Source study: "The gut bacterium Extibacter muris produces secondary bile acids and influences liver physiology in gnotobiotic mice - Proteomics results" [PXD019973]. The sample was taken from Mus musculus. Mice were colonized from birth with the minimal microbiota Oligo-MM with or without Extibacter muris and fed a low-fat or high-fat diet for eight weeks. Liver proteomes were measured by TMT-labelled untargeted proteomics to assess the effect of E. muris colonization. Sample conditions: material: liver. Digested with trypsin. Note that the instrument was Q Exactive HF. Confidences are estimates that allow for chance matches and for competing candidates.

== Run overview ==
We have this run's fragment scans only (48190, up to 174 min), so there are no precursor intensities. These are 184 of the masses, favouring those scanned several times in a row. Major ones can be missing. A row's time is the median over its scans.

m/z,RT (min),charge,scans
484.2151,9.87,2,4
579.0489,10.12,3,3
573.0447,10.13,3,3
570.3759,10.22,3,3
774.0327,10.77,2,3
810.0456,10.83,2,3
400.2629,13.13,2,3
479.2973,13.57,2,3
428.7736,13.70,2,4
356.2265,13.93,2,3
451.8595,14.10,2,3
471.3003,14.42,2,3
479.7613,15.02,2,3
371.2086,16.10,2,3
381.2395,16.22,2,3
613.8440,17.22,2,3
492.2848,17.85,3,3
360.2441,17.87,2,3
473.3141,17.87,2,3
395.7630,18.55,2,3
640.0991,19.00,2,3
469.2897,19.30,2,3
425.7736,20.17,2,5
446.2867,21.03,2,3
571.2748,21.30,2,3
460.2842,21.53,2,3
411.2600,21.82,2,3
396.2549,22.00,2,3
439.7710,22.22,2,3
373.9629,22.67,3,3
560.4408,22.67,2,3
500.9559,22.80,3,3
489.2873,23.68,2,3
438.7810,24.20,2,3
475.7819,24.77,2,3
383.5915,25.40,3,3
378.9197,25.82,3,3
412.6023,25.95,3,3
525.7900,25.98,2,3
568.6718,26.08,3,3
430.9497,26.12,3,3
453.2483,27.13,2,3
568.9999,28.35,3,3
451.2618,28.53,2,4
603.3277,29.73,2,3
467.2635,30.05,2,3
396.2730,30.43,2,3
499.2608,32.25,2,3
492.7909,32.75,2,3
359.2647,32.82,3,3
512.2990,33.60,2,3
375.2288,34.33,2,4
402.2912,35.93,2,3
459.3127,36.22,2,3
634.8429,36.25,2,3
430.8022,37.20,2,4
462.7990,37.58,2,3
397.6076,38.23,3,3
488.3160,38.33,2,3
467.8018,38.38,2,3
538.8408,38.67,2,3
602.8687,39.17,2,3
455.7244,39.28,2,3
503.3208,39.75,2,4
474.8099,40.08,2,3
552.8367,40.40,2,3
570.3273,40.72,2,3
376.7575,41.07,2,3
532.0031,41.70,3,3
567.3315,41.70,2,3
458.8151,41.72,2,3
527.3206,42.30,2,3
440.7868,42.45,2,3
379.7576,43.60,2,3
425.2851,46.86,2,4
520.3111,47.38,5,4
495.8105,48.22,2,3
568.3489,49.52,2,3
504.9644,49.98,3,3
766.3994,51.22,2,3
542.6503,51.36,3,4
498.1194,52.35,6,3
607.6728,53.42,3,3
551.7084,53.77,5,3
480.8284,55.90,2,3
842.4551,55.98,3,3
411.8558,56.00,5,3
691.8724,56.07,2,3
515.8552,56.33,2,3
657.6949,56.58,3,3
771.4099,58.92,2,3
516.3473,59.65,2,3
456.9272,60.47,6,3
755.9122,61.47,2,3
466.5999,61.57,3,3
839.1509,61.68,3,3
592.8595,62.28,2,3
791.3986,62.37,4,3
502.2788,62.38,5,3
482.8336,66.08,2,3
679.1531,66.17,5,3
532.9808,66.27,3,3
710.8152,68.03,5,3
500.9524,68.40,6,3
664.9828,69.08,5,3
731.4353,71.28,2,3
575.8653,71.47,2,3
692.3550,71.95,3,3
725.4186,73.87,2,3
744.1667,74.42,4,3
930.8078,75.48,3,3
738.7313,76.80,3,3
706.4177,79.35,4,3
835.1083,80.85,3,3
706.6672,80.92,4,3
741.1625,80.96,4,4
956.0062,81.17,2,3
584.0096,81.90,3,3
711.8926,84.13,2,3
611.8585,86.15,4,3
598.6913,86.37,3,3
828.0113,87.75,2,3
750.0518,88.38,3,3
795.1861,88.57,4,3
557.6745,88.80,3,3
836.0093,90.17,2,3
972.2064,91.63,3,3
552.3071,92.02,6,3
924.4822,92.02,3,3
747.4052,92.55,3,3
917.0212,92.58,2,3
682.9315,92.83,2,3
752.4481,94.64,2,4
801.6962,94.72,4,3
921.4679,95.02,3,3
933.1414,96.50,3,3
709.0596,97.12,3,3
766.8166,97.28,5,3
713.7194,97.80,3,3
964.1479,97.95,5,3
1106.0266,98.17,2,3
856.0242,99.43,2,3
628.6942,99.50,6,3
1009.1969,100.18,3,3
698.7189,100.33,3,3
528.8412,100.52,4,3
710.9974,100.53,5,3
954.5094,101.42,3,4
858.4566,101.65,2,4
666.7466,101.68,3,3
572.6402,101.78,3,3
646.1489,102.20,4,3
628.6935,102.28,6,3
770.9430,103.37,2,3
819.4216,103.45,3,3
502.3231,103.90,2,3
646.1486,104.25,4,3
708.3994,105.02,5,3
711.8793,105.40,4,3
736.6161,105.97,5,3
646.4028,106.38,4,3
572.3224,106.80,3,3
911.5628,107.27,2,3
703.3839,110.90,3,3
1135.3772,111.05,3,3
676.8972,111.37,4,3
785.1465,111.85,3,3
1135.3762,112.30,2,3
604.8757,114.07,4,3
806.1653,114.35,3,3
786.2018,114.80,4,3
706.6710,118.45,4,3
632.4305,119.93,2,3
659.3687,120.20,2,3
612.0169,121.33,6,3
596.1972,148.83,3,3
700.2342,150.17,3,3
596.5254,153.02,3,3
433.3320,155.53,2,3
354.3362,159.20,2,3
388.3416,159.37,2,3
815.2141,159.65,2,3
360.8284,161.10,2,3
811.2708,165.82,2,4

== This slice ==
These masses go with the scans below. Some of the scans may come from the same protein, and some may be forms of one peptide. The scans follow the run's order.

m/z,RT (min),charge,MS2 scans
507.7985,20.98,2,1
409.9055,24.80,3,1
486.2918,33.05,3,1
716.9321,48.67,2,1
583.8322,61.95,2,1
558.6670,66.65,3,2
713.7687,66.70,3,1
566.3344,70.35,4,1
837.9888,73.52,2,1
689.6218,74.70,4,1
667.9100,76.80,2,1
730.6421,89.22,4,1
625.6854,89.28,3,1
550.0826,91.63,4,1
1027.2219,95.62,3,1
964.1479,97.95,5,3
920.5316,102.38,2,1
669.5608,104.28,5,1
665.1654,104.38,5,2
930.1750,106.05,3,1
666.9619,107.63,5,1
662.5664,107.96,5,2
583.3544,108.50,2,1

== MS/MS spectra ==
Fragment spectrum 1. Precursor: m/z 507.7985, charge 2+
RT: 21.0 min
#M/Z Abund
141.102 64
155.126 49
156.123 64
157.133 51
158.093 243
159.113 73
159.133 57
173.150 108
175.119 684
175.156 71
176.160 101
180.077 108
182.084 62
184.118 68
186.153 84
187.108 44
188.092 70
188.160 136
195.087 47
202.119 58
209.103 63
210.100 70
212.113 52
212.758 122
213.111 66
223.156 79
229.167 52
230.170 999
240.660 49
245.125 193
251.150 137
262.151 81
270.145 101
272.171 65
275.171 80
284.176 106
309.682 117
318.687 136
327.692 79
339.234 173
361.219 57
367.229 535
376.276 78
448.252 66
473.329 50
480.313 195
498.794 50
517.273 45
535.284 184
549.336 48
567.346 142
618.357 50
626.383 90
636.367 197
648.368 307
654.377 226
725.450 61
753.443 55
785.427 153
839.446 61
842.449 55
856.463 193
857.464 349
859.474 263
What it could be:
  [+229.1629]-HLSSVSR - almost certain, 99%
Marked peaks:
ion	m/z
y1	175.119
y2	262.151
y3	361.219
y4	448.252
y5	535.284
y6	648.368
b1	367.229
b2	480.313
b3	567.346
b4	654.377
b4^2+	327.692
b5	753.443
y1-NH3	158.093
y2-NH3	245.125
y5-H2O	517.273
b3-H2O	549.336
b4-H2O	636.367
b4-H2O^2+	318.687
a1	339.234
a4	626.383
a5	725.450
precursor-H2O^2+	498.794
internal-SV-CO	159.113
internal-SV	187.108
cleaved tag	230.170

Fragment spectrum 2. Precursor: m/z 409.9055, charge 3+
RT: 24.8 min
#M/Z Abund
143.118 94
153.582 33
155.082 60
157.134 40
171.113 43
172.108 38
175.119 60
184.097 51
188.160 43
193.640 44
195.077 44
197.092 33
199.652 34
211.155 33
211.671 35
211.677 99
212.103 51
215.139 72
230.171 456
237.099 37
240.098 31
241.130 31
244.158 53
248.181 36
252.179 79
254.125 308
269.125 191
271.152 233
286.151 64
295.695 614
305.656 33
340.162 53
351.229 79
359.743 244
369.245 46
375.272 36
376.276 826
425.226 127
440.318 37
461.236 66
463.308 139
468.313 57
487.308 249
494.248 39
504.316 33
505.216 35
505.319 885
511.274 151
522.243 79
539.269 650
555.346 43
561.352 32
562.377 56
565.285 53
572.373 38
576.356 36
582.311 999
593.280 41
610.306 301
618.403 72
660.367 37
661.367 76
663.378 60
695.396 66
What it could be:
  NRPGNALEK[+229.1629] - almost certain, 99%
Marked peaks:
ion	m/z
y1	376.276
y2	505.319
y3	618.403
b2	271.152
b4	425.226
b5	539.269
b6	610.306
b6^2+	305.656
y2-H2O	487.308
y2-H2O^2+	244.158
b2-NH3	254.125
b5-NH3	522.243
b6-NH3	593.280
a5	511.274
a6	582.311
internal-PG	155.082
internal-PGN	269.125
internal-PGNA	340.162
cleaved tag	230.171

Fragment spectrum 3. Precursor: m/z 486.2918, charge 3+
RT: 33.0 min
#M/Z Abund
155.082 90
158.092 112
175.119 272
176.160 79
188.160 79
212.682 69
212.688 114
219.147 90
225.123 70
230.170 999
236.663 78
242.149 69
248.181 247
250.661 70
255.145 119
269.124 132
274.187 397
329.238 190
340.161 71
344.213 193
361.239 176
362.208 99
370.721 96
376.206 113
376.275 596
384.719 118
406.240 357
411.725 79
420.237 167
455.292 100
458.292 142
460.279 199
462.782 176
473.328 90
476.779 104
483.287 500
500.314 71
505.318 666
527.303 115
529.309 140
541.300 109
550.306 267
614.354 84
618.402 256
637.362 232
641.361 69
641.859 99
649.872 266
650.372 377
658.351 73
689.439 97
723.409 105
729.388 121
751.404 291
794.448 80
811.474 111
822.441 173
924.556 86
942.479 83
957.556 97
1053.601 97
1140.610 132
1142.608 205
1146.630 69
Relative to scan 2, this peptide measures about 229.16 Da heavier. Recurring here: that scan's y1, y2 and y3. Moved by the same mass, divided by the ion's charge: scan 2's b2 to 500.314, b6^2+ to 420.237.
What it could be:
  [+229.1629]-NRPGNALEK[+229.1629] - almost certain, 99%
Marked peaks:
ion	m/z
y1	376.275
y2	505.318
y3	618.402
y4	689.439
y7	957.556
b1	344.213
b2	500.314
b2^2+	250.661
b5^2+	384.719
b6^2+	420.237
b7^2+	476.779
b8^2+	541.300
b2-NH3	483.287
b2-NH3^2+	242.149
b4-NH3	637.362
b5-NH3	751.404
b5-NH3^2+	376.206
b6-NH3	822.441
b6-NH3^2+	411.725
internal-PGN	269.124
internal-PGNA	340.161
cleaved tag	230.170

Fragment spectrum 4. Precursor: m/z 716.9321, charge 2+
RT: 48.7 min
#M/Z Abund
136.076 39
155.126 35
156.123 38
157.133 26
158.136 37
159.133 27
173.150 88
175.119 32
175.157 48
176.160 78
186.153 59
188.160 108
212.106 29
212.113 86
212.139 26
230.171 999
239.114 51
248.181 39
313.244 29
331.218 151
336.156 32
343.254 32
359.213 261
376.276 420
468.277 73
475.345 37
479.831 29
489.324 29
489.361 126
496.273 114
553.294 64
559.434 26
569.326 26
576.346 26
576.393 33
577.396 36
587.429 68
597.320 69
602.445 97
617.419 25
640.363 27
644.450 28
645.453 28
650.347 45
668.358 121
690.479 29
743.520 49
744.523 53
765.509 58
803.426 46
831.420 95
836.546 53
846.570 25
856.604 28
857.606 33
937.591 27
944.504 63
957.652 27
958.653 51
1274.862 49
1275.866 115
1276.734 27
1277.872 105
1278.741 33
What it could be:
  [+229.1629]-EHTAYLIK[+229.1629] - almost certain, 99%
Marked peaks:
ion	m/z
y1	376.276
y2	489.361
y3	602.445
y4	765.509
y5	836.546
y6	937.591
b1	359.213
b2	496.273
b3	597.320
b4	668.358
b5	831.420
b6	944.504
b4-H2O	650.347
a1	331.218
a2	468.277
a3	569.326
a4	640.363
a5	803.426
internal-TAY	336.156
immonium Y	136.076
cleaved tag	230.171
Likely also present: [+229.1629]-K[+229.1629]GVITVK[+229.1629] [z=2] - y2 475.345, y3 576.393, b2 644.450, b3 743.520, b4 856.604, b5 957.652

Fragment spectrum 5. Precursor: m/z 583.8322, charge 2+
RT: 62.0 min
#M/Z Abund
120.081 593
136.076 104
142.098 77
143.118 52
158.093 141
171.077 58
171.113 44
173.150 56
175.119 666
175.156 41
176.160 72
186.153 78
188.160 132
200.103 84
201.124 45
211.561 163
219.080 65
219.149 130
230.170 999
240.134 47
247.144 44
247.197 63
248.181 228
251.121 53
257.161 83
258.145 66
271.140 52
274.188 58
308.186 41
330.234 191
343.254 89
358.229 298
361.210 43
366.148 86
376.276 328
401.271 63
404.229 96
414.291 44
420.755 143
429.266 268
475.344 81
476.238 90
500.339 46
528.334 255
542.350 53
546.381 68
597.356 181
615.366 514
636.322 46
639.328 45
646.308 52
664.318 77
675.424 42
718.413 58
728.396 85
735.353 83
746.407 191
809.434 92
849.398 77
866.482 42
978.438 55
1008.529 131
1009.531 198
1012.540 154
What it could be:
  [+229.1629]-QAVSMFVR - almost certain, 99%
Marked peaks:
ion	m/z
y1	175.119
y2	274.188
y5	639.328
y7	809.434
b1	358.229
b2	429.266
b3	528.334
b4	615.366
b5	746.407
y1-NH3	158.093
y2-NH3	257.161
y3-NH3	404.229
b4-H2O	597.356
b5-H2O	728.396
a1	330.234
a2	401.271
a3	500.339
a5	718.413
internal-AV-CO	143.118
internal-AV	171.113
internal-SM	219.080
internal-FV-CO	219.149
internal-AVS-H2O	240.134
internal-FV	247.144
internal-AVS	258.145
internal-SMF	366.148
immonium F	120.081
cleaved tag	230.170
Likely also present: [+229.1629]-MDSTANEVEAVK[+229.1629] [z=3] - y1 376.276, y2 475.344, b2 476.238, y3 546.381, b4 664.318, y4 675.424, b5 735.353, b6 849.398, b7 978.438

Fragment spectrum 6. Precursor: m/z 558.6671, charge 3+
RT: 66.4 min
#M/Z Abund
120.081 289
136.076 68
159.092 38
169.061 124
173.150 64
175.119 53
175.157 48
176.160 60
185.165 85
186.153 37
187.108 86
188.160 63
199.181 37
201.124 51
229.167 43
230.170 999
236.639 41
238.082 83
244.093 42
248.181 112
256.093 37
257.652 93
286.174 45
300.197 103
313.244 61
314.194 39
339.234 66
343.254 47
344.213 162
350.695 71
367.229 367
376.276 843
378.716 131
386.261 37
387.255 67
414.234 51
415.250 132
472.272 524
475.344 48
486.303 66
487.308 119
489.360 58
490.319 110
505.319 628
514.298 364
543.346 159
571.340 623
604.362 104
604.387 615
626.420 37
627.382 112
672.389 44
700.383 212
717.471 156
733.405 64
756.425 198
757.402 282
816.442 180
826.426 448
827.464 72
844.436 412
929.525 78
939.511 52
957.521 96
What it could be:
  [+229.1629]-NAGVEGSLIVEK[+229.1629] - almost certain, 99%
Marked peaks:
ion	m/z
y1	376.276
y2	505.319
y3	604.387
y4	717.471
b1	344.213
b2	415.250
b3	472.272
b4	571.340
b5	700.383
b6	757.402
b7	844.436
b8	957.521
y2-H2O	487.308
b7-H2O	826.426
b8-H2O	939.511
a2	387.255
a4	543.346
a5	672.389
a7	816.442
a8	929.525
internal-SL	201.124
cleaved tag	230.170

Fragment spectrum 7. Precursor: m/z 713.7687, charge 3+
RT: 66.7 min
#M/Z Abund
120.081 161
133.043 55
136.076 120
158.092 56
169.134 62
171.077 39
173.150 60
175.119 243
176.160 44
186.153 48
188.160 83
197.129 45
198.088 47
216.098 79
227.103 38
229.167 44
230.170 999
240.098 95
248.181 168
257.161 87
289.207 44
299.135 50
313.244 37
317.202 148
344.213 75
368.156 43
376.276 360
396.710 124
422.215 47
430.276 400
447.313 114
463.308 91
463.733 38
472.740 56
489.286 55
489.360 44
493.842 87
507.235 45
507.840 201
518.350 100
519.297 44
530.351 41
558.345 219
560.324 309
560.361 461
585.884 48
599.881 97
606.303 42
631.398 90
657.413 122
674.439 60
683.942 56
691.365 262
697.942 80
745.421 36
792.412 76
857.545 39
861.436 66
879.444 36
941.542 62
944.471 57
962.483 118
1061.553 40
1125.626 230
What it could be:
  [+229.1629]-SLQVK[+229.1629]PSPVLSDGVVR - almost certain, 99%
Marked peaks:
ion	m/z
y1	175.119
y4	430.276
y7	745.421
y9	941.542
y11	1125.626
b1	317.202
b3	558.345
b4	657.413
b5^2+	507.840
b7^2+	599.881
b9^2+	697.942
y1-NH3	158.092
y2-NH3	257.161
a1	289.207
a3	530.351
cleaved tag	230.170
Likely also present: [+229.1629]-STAAMTSTVLTNTAPSK[+229.1629] [z=3] - y1 376.276, y2 463.308, b3 489.286, b4 560.324, y3 560.361, y4 631.398, b5 691.365, b6 792.412, b7 879.444

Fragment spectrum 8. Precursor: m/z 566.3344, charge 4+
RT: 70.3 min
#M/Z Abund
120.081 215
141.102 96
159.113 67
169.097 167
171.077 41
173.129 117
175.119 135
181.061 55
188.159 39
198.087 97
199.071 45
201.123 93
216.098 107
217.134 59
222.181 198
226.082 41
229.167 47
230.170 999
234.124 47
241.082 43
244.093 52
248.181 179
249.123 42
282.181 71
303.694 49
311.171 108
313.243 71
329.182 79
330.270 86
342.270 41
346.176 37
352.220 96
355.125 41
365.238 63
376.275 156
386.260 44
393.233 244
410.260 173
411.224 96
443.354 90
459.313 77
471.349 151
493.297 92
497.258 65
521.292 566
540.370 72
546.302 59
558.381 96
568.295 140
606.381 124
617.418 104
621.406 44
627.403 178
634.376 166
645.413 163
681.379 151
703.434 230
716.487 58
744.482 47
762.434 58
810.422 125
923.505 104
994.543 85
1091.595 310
What it could be:
  K[+229.1629]ISSVQSIVPALEIANAHR - almost certain, 98%
Marked peaks:
ion	m/z
y1	175.119
y4	497.258
y5	568.295
y6	681.379
y7	810.422
y8	923.505
y9	994.543
y10	1091.595
y10^2+	546.302
b2	471.349
b3	558.381
b4	645.413
b5	744.482
b3-H2O	540.370
b4-H2O	627.403
a1	330.270
a2	443.354
a4	617.418
a5	716.487
internal-PAL	282.181
internal-QSI-H2O	311.171
internal-QSI	329.182
internal-PALE	411.224
cleaved tag	230.170

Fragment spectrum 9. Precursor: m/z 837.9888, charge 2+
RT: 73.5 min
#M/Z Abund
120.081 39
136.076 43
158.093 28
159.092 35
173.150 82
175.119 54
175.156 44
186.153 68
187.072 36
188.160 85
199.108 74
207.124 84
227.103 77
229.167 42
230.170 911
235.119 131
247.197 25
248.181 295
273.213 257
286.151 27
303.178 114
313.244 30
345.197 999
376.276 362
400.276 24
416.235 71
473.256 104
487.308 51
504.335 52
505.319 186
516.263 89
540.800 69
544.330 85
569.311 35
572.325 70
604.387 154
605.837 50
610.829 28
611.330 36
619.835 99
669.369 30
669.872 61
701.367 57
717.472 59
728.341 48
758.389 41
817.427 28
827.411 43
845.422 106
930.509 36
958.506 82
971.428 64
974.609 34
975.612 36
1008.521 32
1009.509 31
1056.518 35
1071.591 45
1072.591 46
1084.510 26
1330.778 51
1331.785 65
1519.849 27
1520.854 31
Compared with scan 6, this peptide measures about 0.98 Da heavier. Recurring here: scan 6's y1, y2, y3 and y4. Shifted by that mass: scan 6's b1 to 345.197, b2 to 416.235, b3 to 473.256, b4 to 572.325, b5 to 701.367.
What it could be:
  [+229.1629]-N[+0.9840]AGVEGSLIVEK[+229.1629] - almost certain, 99%
Marked peaks:
ion	m/z
y1	376.276
y2	505.319
y3	604.387
y4	717.472
y7	974.609
y11	1330.778
b1	345.197
b2	416.235
b3	473.256
b4	572.325
b5	701.367
b6	758.389
b7	845.422
b8	958.506
b9	1071.591
y2-H2O	487.308
b7-H2O	827.411
a4	544.330
a7	817.427
a8	930.509
internal-EG	187.072
cleaved tag	230.170
y7 isotope	975.612
b9 isotope	1072.591
y11 isotope	1331.785

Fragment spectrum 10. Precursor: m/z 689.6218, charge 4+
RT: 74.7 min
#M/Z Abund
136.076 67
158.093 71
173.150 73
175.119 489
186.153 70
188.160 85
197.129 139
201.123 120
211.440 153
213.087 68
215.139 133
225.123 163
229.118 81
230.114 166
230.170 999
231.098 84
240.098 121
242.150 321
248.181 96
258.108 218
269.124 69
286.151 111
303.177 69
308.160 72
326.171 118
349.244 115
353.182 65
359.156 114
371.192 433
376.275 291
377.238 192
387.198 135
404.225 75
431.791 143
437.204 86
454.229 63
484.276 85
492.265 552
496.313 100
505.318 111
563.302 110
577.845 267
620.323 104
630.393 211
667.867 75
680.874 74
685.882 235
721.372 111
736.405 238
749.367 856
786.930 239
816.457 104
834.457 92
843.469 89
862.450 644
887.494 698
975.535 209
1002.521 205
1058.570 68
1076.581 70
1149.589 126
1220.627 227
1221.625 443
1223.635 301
What it could be:
  IQEITEQLDITTSEYEK[+229.1629]EK[+229.1629] - almost certain, 99%
Marked peaks:
ion	m/z
y1	376.275
y2	505.318
y3^2+	431.791
y4^2+	496.313
y5^2+	577.845
y7^2+	685.882
y8^2+	736.405
y9^2+	786.930
y10^2+	843.469
b2	242.150
b3	371.192
b4	484.276
b2-NH3	225.123
b3-H2O	353.182
internal-TEQ	359.156
immonium Y	136.076
cleaved tag	230.170

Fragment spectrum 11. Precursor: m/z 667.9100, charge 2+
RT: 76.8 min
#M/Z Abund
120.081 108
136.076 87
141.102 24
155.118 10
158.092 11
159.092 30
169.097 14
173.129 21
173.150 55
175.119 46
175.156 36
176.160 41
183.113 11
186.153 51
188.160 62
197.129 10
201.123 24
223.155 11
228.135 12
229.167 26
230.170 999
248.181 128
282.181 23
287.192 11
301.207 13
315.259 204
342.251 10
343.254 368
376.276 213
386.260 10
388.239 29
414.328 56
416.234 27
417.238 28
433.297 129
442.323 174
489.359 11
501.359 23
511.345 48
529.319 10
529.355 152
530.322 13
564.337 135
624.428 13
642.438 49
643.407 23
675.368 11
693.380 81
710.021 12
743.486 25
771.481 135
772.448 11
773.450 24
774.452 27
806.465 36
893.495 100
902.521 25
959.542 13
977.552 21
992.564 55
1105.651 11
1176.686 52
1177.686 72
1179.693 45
What it could be:
  [+229.1629]-LVSLEMGK[+229.1629] - almost certain, 99%
Marked peaks:
ion	m/z
y1	376.276
y2	433.297
y3	564.337
y4	693.380
y5	806.465
y6	893.495
y7	992.564
b1	343.254
b2	442.323
b3	529.355
b4	642.438
b5	771.481
b6	902.521
b7	959.542
y4-H2O	675.368
b3-H2O	511.345
b4-H2O	624.428
a1	315.259
a2	414.328
a3	501.359
a5	743.486
internal-SL-CO	173.129
internal-SL-H2O	183.113
internal-SL	201.123
cleaved tag	230.170

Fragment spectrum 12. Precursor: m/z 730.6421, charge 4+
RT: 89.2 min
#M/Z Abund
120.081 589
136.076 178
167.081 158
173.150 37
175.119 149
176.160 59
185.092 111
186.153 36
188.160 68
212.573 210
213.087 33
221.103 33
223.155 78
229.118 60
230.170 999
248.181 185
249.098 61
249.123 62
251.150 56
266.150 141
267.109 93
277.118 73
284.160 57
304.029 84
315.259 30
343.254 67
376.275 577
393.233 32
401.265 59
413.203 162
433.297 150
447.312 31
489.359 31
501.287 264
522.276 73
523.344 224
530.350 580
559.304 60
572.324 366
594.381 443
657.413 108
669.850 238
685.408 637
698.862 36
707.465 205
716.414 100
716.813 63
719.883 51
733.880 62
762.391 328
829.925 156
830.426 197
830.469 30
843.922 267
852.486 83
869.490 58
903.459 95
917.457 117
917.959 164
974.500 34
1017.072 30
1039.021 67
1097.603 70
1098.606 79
What it could be:
  [+229.1629]-YETEK[+229.1629]NN[+0.9840]GAGYFLEHLAFK[+229.1629] - highly likely, 90%
  [+229.1629]-YETEK[+229.1629]N[+0.9840]NGAGYFLEHLAFK[+229.1629] - less likely, 10%
Localization is not certain.
Marked peaks, assuming the first:
ion	m/z
y1	376.275
y2	523.344
y3	594.381
y4	707.465
b1	393.233
b2	522.276
b7^2+	669.850
b9^2+	733.880
b10^2+	762.391
b11^2+	843.922
b12^2+	917.457
immonium F	120.081
immonium Y	136.076
cleaved tag	230.170
b12^2+ isotope	917.959

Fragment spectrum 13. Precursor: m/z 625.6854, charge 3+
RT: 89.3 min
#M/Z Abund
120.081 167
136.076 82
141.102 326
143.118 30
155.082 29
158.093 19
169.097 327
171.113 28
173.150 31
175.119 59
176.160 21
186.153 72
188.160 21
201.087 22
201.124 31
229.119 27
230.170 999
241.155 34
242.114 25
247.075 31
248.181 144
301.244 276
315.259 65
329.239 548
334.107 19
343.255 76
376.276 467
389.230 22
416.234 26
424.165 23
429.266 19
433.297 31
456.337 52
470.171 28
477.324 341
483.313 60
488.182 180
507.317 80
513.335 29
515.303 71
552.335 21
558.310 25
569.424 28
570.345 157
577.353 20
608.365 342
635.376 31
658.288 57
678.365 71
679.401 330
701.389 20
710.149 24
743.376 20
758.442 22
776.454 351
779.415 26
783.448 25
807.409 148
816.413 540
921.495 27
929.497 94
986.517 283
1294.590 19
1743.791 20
What it could be:
  [+229.1629]-VPGSMDLGIPAMTK[+229.1629] - almost certain, 99%
Marked peaks:
ion	m/z
y1	376.276
y2	477.324
y3	608.365
y4	679.401
y5	776.454
b1	329.239
b3	483.313
b4	570.345
b5	701.389
b6	816.413
b7	929.497
b8	986.517
y5-H2O	758.442
b4-H2O	552.335
a1	301.244
internal-PA-CO	141.102
internal-LG-CO	143.118
internal-PG	155.082
internal-PA	169.097
internal-LG	171.113
internal-DL-CO	201.124
internal-DL	229.119
internal-PGS	242.114
internal-MD	247.075
internal-SMD	334.107
internal-PGSMD	488.182
cleaved tag	230.170

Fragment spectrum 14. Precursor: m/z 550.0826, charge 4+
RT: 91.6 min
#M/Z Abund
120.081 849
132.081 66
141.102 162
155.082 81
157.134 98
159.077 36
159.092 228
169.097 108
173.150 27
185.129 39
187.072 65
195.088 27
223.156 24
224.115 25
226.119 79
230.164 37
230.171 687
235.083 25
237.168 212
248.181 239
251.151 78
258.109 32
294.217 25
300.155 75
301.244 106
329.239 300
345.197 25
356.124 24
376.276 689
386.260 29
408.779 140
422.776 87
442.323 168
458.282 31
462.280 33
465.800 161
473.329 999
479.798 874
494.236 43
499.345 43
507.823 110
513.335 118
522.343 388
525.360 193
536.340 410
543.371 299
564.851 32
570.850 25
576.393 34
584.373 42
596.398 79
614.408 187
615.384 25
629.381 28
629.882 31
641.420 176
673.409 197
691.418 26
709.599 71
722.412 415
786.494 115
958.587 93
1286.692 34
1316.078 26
What it could be:
  [+229.1629]-K[+229.1629]AWNIWADIPAPK[+229.1629] - almost certain, 99%
Marked peaks:
ion	m/z
y1	376.276
y2	473.329
y2^2+	237.168
y4	641.420
b1^2+	294.217
b3^2+	422.776
b4	958.587
b4^2+	479.798
b5^2+	536.340
b6^2+	629.381
b8^2+	722.412
internal-PA-CO	141.102
internal-AD-CO	159.077
internal-PA	169.097
internal-AD	187.072
internal-ADI	300.155
immonium W	159.092
cleaved tag	230.171
b6^2+ isotope	629.882

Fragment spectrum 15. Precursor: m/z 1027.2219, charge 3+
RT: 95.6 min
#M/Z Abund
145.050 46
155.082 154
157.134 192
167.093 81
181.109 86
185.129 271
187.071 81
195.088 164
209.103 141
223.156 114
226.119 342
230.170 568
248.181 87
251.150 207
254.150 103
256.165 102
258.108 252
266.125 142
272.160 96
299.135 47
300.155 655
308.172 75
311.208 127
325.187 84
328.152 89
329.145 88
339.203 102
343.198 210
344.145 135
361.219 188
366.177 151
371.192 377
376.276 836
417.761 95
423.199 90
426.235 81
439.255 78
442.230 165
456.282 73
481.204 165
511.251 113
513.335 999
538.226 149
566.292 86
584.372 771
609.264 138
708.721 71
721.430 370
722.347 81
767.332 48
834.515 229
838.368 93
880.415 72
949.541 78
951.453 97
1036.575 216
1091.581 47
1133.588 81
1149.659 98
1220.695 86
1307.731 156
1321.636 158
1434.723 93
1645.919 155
What it could be:
  IADALASAAGHLDDLPGALSALSDLHAHK[+229.1629] - almost certain, 98%
Marked peaks:
ion	m/z
y1	376.276
y2	513.335
y3	584.372
y4	721.430
y4^2+	361.219
y5	834.515
y5^2+	417.761
y6	949.541
y7	1036.575
y8	1149.659
y9	1220.695
y10	1307.731
y14	1645.919
b2	185.129
b3	300.155
b4	371.192
b12	1091.581
b14	1321.636
b15	1434.723
a2	157.134
a3	272.160
a4	343.198
internal-PG	155.082
internal-GH-CO	167.093
internal-HA-CO	181.109
internal-AD	187.071
internal-GH	195.088
internal-HA	209.103
internal-HL-CO	223.156
internal-PGA	226.119
internal-HL	251.150
internal-ALA	256.165
internal-ADA	258.108
internal-AGH	266.125
internal-GHL	308.172
internal-LPGA	339.203
internal-LDD	344.145
internal-HLD	366.177
internal-GHLD	423.199
internal-PGALS	426.235
internal-HLDD	481.204
cleaved tag	230.170

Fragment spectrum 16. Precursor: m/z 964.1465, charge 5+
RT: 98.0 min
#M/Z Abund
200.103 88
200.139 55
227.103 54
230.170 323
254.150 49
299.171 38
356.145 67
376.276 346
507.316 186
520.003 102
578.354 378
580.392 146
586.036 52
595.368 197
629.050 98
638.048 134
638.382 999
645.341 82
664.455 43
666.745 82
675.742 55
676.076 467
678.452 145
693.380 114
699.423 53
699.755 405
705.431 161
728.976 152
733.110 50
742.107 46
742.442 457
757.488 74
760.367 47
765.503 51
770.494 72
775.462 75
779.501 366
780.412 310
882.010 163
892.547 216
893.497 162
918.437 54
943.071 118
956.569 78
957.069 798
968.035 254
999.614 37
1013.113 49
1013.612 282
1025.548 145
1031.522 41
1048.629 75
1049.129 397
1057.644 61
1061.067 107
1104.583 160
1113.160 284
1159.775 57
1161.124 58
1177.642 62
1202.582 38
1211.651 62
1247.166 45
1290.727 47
What it could be:
  [+229.1629]-K[+229.1629]QSK[+229.1629]PVTTPEEIAQVATISAN[+0.9840]GDK[+229.1629]DIGNIISDAMK[+229.1629] - almost certain, 98%
Marked peaks:
ion	m/z
y1	376.276
y2	507.316
y3	578.354
y4	693.380
y5	780.412
y6	893.497
y9	1177.642
y10	1290.727
y12^2+	882.010
y14^2+	968.035
y15^2+	1025.548
y16^2+	1061.067
y17^2+	1104.583
y18^2+	1161.124
y19^2+	1211.651
y20^2+	1247.166
b4	1159.775
b4^2+	580.392
b6^2+	678.452
b7^2+	728.976
b8^2+	779.501
b8^3+	520.003
b10^2+	892.547
b10^3+	595.368
b11^2+	957.069
b11^3+	638.382
b12^2+	1013.612
b12^3+	676.076
b13^2+	1049.129
b13^3+	699.755
b14^2+	1113.160
b14^3+	742.442
b15^3+	775.462
b8-H2O^2+	770.494
internal-AQ	200.103
internal-PE	227.103
internal-AQV	299.171
internal-PEE	356.145
internal-N[+0.9840]GDK[+229.1629]	645.341
cleaved tag	230.170

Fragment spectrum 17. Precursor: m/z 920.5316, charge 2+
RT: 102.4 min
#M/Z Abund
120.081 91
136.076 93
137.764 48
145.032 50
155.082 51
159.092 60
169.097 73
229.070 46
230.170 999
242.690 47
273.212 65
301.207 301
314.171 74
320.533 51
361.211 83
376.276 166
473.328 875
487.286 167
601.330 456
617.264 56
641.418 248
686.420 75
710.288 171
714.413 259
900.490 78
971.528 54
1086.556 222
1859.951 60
Against scan 14, the neutral mass is about 357.25 Da lighter. The peaks in common include scan 14's y1, y2 and y4. Moved by the same mass: scan 14's b4 to 601.330 (b3 here).
What it could be:
  [+229.1629]-AWNIWADIPAPK[+229.1629] - almost certain, 99%
Marked peaks:
ion	m/z
y1	376.276
y2	473.328
y4	641.418
b1	301.207
b2	487.286
b3	601.330
b4	714.413
b5	900.490
b6	971.528
b7	1086.556
a1	273.212
a4	686.420
internal-PA	169.097
immonium W	159.092
cleaved tag	230.170

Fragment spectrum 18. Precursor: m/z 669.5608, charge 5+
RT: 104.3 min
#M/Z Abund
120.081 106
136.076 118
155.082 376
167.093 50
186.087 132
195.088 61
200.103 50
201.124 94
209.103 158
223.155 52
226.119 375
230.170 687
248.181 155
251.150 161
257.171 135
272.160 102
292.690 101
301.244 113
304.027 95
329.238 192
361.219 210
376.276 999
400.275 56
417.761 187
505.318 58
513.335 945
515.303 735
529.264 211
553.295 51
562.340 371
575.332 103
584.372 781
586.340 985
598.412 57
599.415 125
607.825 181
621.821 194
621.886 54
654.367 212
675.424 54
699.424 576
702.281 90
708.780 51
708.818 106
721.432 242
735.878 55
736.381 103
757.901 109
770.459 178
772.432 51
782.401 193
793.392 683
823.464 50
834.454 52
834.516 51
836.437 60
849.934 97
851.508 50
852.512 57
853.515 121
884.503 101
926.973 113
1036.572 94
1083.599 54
What it could be:
  [+229.1629]-VADALANAAGHLDDLPGALSALSDLHAHK[+229.1629], carrying a sodium ion in place of a proton (+21.982 Da) at an undetermined site - highly likely, 90%
Marked peaks:
ion	m/z
y1	376.276
y2	513.335
y2^2+	257.171
y3	584.372
y3^2+	292.690
y4	721.432
y4^2+	361.219
y5	834.516
y5^2+	417.761
y7	1036.572
y8^2+	575.332
y10^2+	654.367
y14^2+	823.464
b1	329.238
b2	400.275
b3	515.303
b4	586.340
b5	699.424
b6	770.459
b7	884.503
b10	1083.599
b13^2+	735.878
b14^2+	793.392
b15^2+	849.934
b17^2+	926.973
a1	301.244
internal-PG	155.082
internal-GH-CO	167.093
internal-AN	186.087
internal-GH	195.088
internal-AAG	200.103
internal-LS	201.124
internal-HA	209.103
internal-HL-CO	223.155
internal-PGA	226.119
internal-HL	251.150
internal-ALS	272.160
cleaved tag	230.170

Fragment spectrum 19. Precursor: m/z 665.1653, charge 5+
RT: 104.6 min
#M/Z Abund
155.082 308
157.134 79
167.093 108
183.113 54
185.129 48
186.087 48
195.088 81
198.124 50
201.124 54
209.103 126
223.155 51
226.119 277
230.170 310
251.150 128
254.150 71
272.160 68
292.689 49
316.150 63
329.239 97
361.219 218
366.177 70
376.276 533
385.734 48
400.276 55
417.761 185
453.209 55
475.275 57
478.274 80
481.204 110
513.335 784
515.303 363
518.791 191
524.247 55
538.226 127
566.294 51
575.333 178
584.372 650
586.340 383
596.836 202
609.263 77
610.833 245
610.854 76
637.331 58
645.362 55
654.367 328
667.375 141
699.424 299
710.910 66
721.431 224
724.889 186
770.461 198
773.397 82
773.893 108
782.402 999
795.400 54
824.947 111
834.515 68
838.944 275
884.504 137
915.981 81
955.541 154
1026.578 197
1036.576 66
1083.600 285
Compared with scan 18, the neutral mass is about 21.98 Da lighter. Shared peaks include that scan's y3^2+, y4, y4^2+, y5, y5^2+, y7, y8^2+ and y10^2+. Shifted by that mass, divided by the ion's charge: scan 18's b13^2+ to 724.889, b14^2+ to 782.402, b15^2+ to 838.944, b17^2+ to 915.981.
What it could be:
  [+229.1629]-VADALANAAGHLDDLPGALSALSDLHAHK[+229.1629] - almost certain, 99%
Marked peaks:
ion	m/z
y1	376.276
y2	513.335
y3	584.372
y3^2+	292.689
y4	721.431
y4^2+	361.219
y5	834.515
y5^2+	417.761
y6^2+	475.275
y7	1036.576
y7^2+	518.791
y8^2+	575.333
y9^2+	610.854
y10^2+	654.367
y11^2+	710.910
b1	329.239
b2	400.276
b3	515.303
b4	586.340
b5	699.424
b6	770.461
b7	884.504
b8	955.541
b9	1026.578
b10	1083.600
b11^2+	610.833
b12^2+	667.375
b13^2+	724.889
b14^2+	782.402
b15^2+	838.944
b17^2+	915.981
y10-H2O^2+	645.362
b14-H2O^2+	773.397
b14-NH3^2+	773.893
internal-PG	155.082
internal-AL-CO	157.134
internal-GH-CO	167.093
internal-LS-H2O	183.113
internal-AL	185.129
internal-AN	186.087
internal-GH	195.088
internal-LS	201.124
internal-HA	209.103
internal-HL-CO	223.155
internal-PGA	226.119
internal-HL	251.150
internal-ALS-H2O	254.150
internal-ALS	272.160
internal-LSD	316.150
internal-HLD	366.177
internal-SDLH	453.209
internal-HLDD	481.204
cleaved tag	230.170

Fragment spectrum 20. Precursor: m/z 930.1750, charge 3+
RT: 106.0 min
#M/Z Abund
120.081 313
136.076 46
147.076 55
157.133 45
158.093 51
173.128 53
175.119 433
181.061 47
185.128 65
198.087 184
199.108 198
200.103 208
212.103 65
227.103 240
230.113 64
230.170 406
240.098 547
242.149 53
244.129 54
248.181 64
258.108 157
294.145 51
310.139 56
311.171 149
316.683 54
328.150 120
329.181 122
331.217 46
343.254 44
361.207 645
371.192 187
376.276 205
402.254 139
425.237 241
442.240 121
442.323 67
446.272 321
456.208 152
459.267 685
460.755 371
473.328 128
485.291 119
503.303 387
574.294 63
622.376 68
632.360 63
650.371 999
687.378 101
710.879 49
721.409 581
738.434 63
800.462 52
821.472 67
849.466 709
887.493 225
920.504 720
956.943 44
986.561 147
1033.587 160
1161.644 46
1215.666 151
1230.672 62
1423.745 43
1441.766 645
What it could be:
  [+229.1629]-TATFAQALQSVPETQVSILDNGLR - almost certain, 99%
Marked peaks:
ion	m/z
y1	175.119
y4	459.267
y5	574.294
y6	687.378
y7	800.462
y8	887.493
y9	986.561
y11	1215.666
y13	1441.766
b1	331.217
b2	402.254
b3	503.303
b4	650.371
b5	721.409
b6	849.466
b7	920.504
b8	1033.587
b9	1161.644
y1-NH3	158.093
y4-NH3	442.240
y13-H2O	1423.745
b3-H2O	485.291
b4-H2O	632.360
b10-H2O	1230.672
a4	622.376
a6	821.472
internal-AL-CO	157.133
internal-AL	185.128
internal-PE-CO	199.108
internal-AQ	200.103
internal-TQ-H2O	212.103
internal-PE	227.103
internal-TQ	230.113
internal-LQ	242.149
internal-PET-H2O	310.139
internal-LQS-H2O	311.171
internal-PET	328.150
internal-LQS	329.181
internal-PETQ	456.208
immonium F	120.081
cleaved tag	230.170

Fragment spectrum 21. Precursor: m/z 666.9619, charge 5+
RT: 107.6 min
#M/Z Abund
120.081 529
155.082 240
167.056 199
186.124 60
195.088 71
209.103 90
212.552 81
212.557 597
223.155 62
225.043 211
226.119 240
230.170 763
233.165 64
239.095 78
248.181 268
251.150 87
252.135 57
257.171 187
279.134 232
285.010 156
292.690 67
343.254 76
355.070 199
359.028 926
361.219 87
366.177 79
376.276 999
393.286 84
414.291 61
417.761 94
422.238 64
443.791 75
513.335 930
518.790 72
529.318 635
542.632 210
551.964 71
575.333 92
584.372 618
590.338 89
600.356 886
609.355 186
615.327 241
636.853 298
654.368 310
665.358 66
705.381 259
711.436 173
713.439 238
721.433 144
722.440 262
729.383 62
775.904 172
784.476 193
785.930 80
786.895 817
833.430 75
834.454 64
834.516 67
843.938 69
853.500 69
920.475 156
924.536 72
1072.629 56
Against scan 15, this peptide measures about 251.13 Da heavier. Shared peaks include scan 15's y1, y2, y3, y4, y4^2+, y5 and y5^2+.
What it could be:
  [+229.1629]-IADALASAAGHLDDLPGALSALSDLHAHK[+229.1629] with a sodium ion in place of a proton (+21.982 Da); the site is not settled - highly likely, 90%
Marked peaks:
ion	m/z
y1	376.276
y2	513.335
y2^2+	257.171
y3	584.372
y3^2+	292.690
y4	721.433
y4^2+	361.219
y5	834.516
y5^2+	417.761
y7^2+	518.790
y8^2+	575.333
y10^2+	654.368
b1	343.254
b2	414.291
b3	529.318
b4	600.356
b5	713.439
b6	784.476
b13^2+	729.383
b14^2+	786.895
b17^2+	920.475
b7-H2O	853.500
b8-H2O	924.536
internal-PG	155.082
internal-GH	195.088
internal-HA	209.103
internal-HL-CO	223.155
internal-PGA	226.119
internal-HL	251.150
internal-DLH	366.177
cleaved tag	230.170

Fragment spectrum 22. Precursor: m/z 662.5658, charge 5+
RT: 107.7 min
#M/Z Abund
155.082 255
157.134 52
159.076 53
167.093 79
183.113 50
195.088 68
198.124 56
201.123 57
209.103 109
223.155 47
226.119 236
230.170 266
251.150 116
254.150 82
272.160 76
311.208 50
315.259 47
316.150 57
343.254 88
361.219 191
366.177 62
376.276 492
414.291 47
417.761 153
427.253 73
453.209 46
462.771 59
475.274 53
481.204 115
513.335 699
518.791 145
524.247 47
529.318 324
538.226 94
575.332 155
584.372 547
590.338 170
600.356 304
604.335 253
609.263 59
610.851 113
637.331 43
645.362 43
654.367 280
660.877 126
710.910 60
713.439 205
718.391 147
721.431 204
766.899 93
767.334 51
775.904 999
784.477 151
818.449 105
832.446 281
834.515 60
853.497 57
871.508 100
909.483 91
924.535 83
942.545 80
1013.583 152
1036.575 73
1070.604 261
Against scan 15, the neutral mass is about 229.15 Da heavier. The peaks in common include scan 15's y1, y2, y3, y4, y4^2+, y5, y5^2+ and y7. Moved by the same mass: that scan's b4 to 600.356.
What it could be:
  [+229.1629]-IADALASAAGHLDDLPGALSALSDLHAHK[+229.1629] - almost certain, 99%
Marked peaks:
ion	m/z
y1	376.276
y2	513.335
y3	584.372
y4	721.431
y4^2+	361.219
y5	834.515
y5^2+	417.761
y6^2+	475.274
y7	1036.575
y7^2+	518.791
y8^2+	575.332
y9^2+	610.851
y10^2+	654.367
y11^2+	710.910
b1	343.254
b2	414.291
b3	529.318
b4	600.356
b5	713.439
b6	784.477
b7	871.508
b8	942.545
b9	1013.583
b10	1070.604
b11^2+	604.335
b12^2+	660.877
b13^2+	718.391
b14^2+	775.904
b15^2+	832.446
b17^2+	909.483
y10-H2O^2+	645.362
b7-H2O	853.497
b8-H2O	924.535
b14-H2O^2+	766.899
a1	315.259
internal-PG	155.082
internal-AS	159.076
internal-GH-CO	167.093
internal-LS-H2O	183.113
internal-GH	195.088
internal-LS	201.123
internal-HA	209.103
internal-HL-CO	223.155
internal-PGA	226.119
internal-HL	251.150
internal-LAS-H2O	254.150
internal-LAS	272.160
internal-LSD	316.150
internal-HLD	366.177
internal-SDLH	453.209
internal-HLDD	481.204
cleaved tag	230.170

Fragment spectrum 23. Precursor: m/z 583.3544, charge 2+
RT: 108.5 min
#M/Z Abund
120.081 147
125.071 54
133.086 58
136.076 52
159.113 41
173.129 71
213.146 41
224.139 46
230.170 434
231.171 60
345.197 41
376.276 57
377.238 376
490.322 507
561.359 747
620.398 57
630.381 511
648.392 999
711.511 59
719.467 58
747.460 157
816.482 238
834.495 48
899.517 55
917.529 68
What it could be:
  [+229.1629]-FLASVSTVL - about even, 50%
  [+229.1629]-FIASVSTVL - about even, 50%
The sequence fits with Ile and with Leu.
Marked peaks, assuming the first:
ion	m/z
y2	231.171
b1	377.238
b2	490.322
b3	561.359
b4	648.392
b5	747.460
b6	834.495
b4-H2O	630.381
b6-H2O	816.482
b7-H2O	917.529
a4	620.398
a5	719.467
immonium F	120.081
cleaved tag	230.170

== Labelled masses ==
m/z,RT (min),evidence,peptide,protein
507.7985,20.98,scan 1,[+229.1629]-HLSSVSR,Uqcrc1
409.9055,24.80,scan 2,NRPGNALEK[+229.1629],Uqcrc1
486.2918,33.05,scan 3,[+229.1629]-NRPGNALEK[+229.1629],Uqcrc1
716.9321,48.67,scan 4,[+229.1629]-EHTAYLIK[+229.1629],Uqcrc1
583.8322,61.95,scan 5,[+229.1629]-QAVSMFVR,Aldh7a1
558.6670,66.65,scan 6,[+229.1629]-NAGVEGSLIVEK[+229.1629],Hspd1
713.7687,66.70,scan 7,[+229.1629]-SLQVK[+229.1629]PSPVLSDGVVR,Grsf1
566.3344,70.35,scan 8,K[+229.1629]ISSVQSIVPALEIANAHR,Hspd1
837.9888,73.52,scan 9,[+229.1629]-N[+0.9840]AGVEGSLIVEK[+229.1629],Hspd1
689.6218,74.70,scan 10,IQEITEQLDITTSEYEK[+229.1629]EK[+229.1629],Hspd1
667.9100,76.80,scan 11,[+229.1629]-LVSLEMGK[+229.1629],Aldh7a1
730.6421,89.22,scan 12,[+229.1629]-YETEK[+229.1629]NN[+0.9840]GAGYFLEHLAFK[+229.1629] (site uncertain),Uqcrc1
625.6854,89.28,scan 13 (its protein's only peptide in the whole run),[+229.1629]-VPGSMDLGIPAMTK[+229.1629],Pla2g12b (rests on one peptide)
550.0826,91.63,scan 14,[+229.1629]-K[+229.1629]AWNIWADIPAPK[+229.1629],Aldh7a1
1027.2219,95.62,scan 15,IADALASAAGHLDDLPGALSALSDLHAHK[+229.1629],a variant or close relative of Hba
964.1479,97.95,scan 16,[+229.1629]-K[+229.1629]QSK[+229.1629]PVTTPEEIAQVATISAN[+0.9840]GDK[+229.1629]DIGNIISDAMK[+229.1629],Hspd1
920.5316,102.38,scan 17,[+229.1629]-AWNIWADIPAPK[+229.1629],Aldh7a1
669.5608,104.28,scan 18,"[+229.1629]-VADALANAAGHLDDLPGALSALSDLHAHK[+229.1629], carrying a sodium ion in place of a proton (+21.982 Da) at an undetermined site",a variant or close relative of Hba
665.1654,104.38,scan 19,[+229.1629]-VADALANAAGHLDDLPGALSALSDLHAHK[+229.1629],a variant or close relative of Hba
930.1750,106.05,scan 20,[+229.1629]-TATFAQALQSVPETQVSILDNGLR,Uqcrc1
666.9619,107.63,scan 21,"[+229.1629]-IADALASAAGHLDDLPGALSALSDLHAHK[+229.1629] and a sodium ion in place of a proton (+21.982 Da), position not fixed by the fragments",a variant or close relative of Hba
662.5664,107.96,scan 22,[+229.1629]-IADALASAAGHLDDLPGALSALSDLHAHK[+229.1629],a variant or close relative of Hba
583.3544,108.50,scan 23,[+229.1629]-FLASVSTVL (I or L uncertain),Hba (or a close relative)

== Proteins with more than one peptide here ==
- Scans 1, 2, 3, 4, 12 and 20: 5 peptides of Cytochrome b-c1 complex subunit 1, mitochondrial (Uqcrc1, Q9CZ13). These scans cover residues 35-58, 81-99, 103-111, 127-134 and 249-255 of its 480 residues.
- Scans 5, 11, 14 and 17: 4 peptides of Alpha-aminoadipic semialdehyde dehydrogenase (Aldh7a1, Q9DBF1). These scans cover residues 97-109, 131-138 and 376-383 of its 539 residues.
- Scans 6, 8, 9, 10 and 16: 4 peptides of 60 kDa heat shock protein, mitochondrial (Hspd1, P63038). These scans cover residues 157-191, 250-268, 371-389 and 482-493 of its 573 residues.
- Scans 15, 18, 19, 21, 22 and 23: 3 peptides of Hemoglobin subunit alpha (Hba, P01942) or of its close relatives.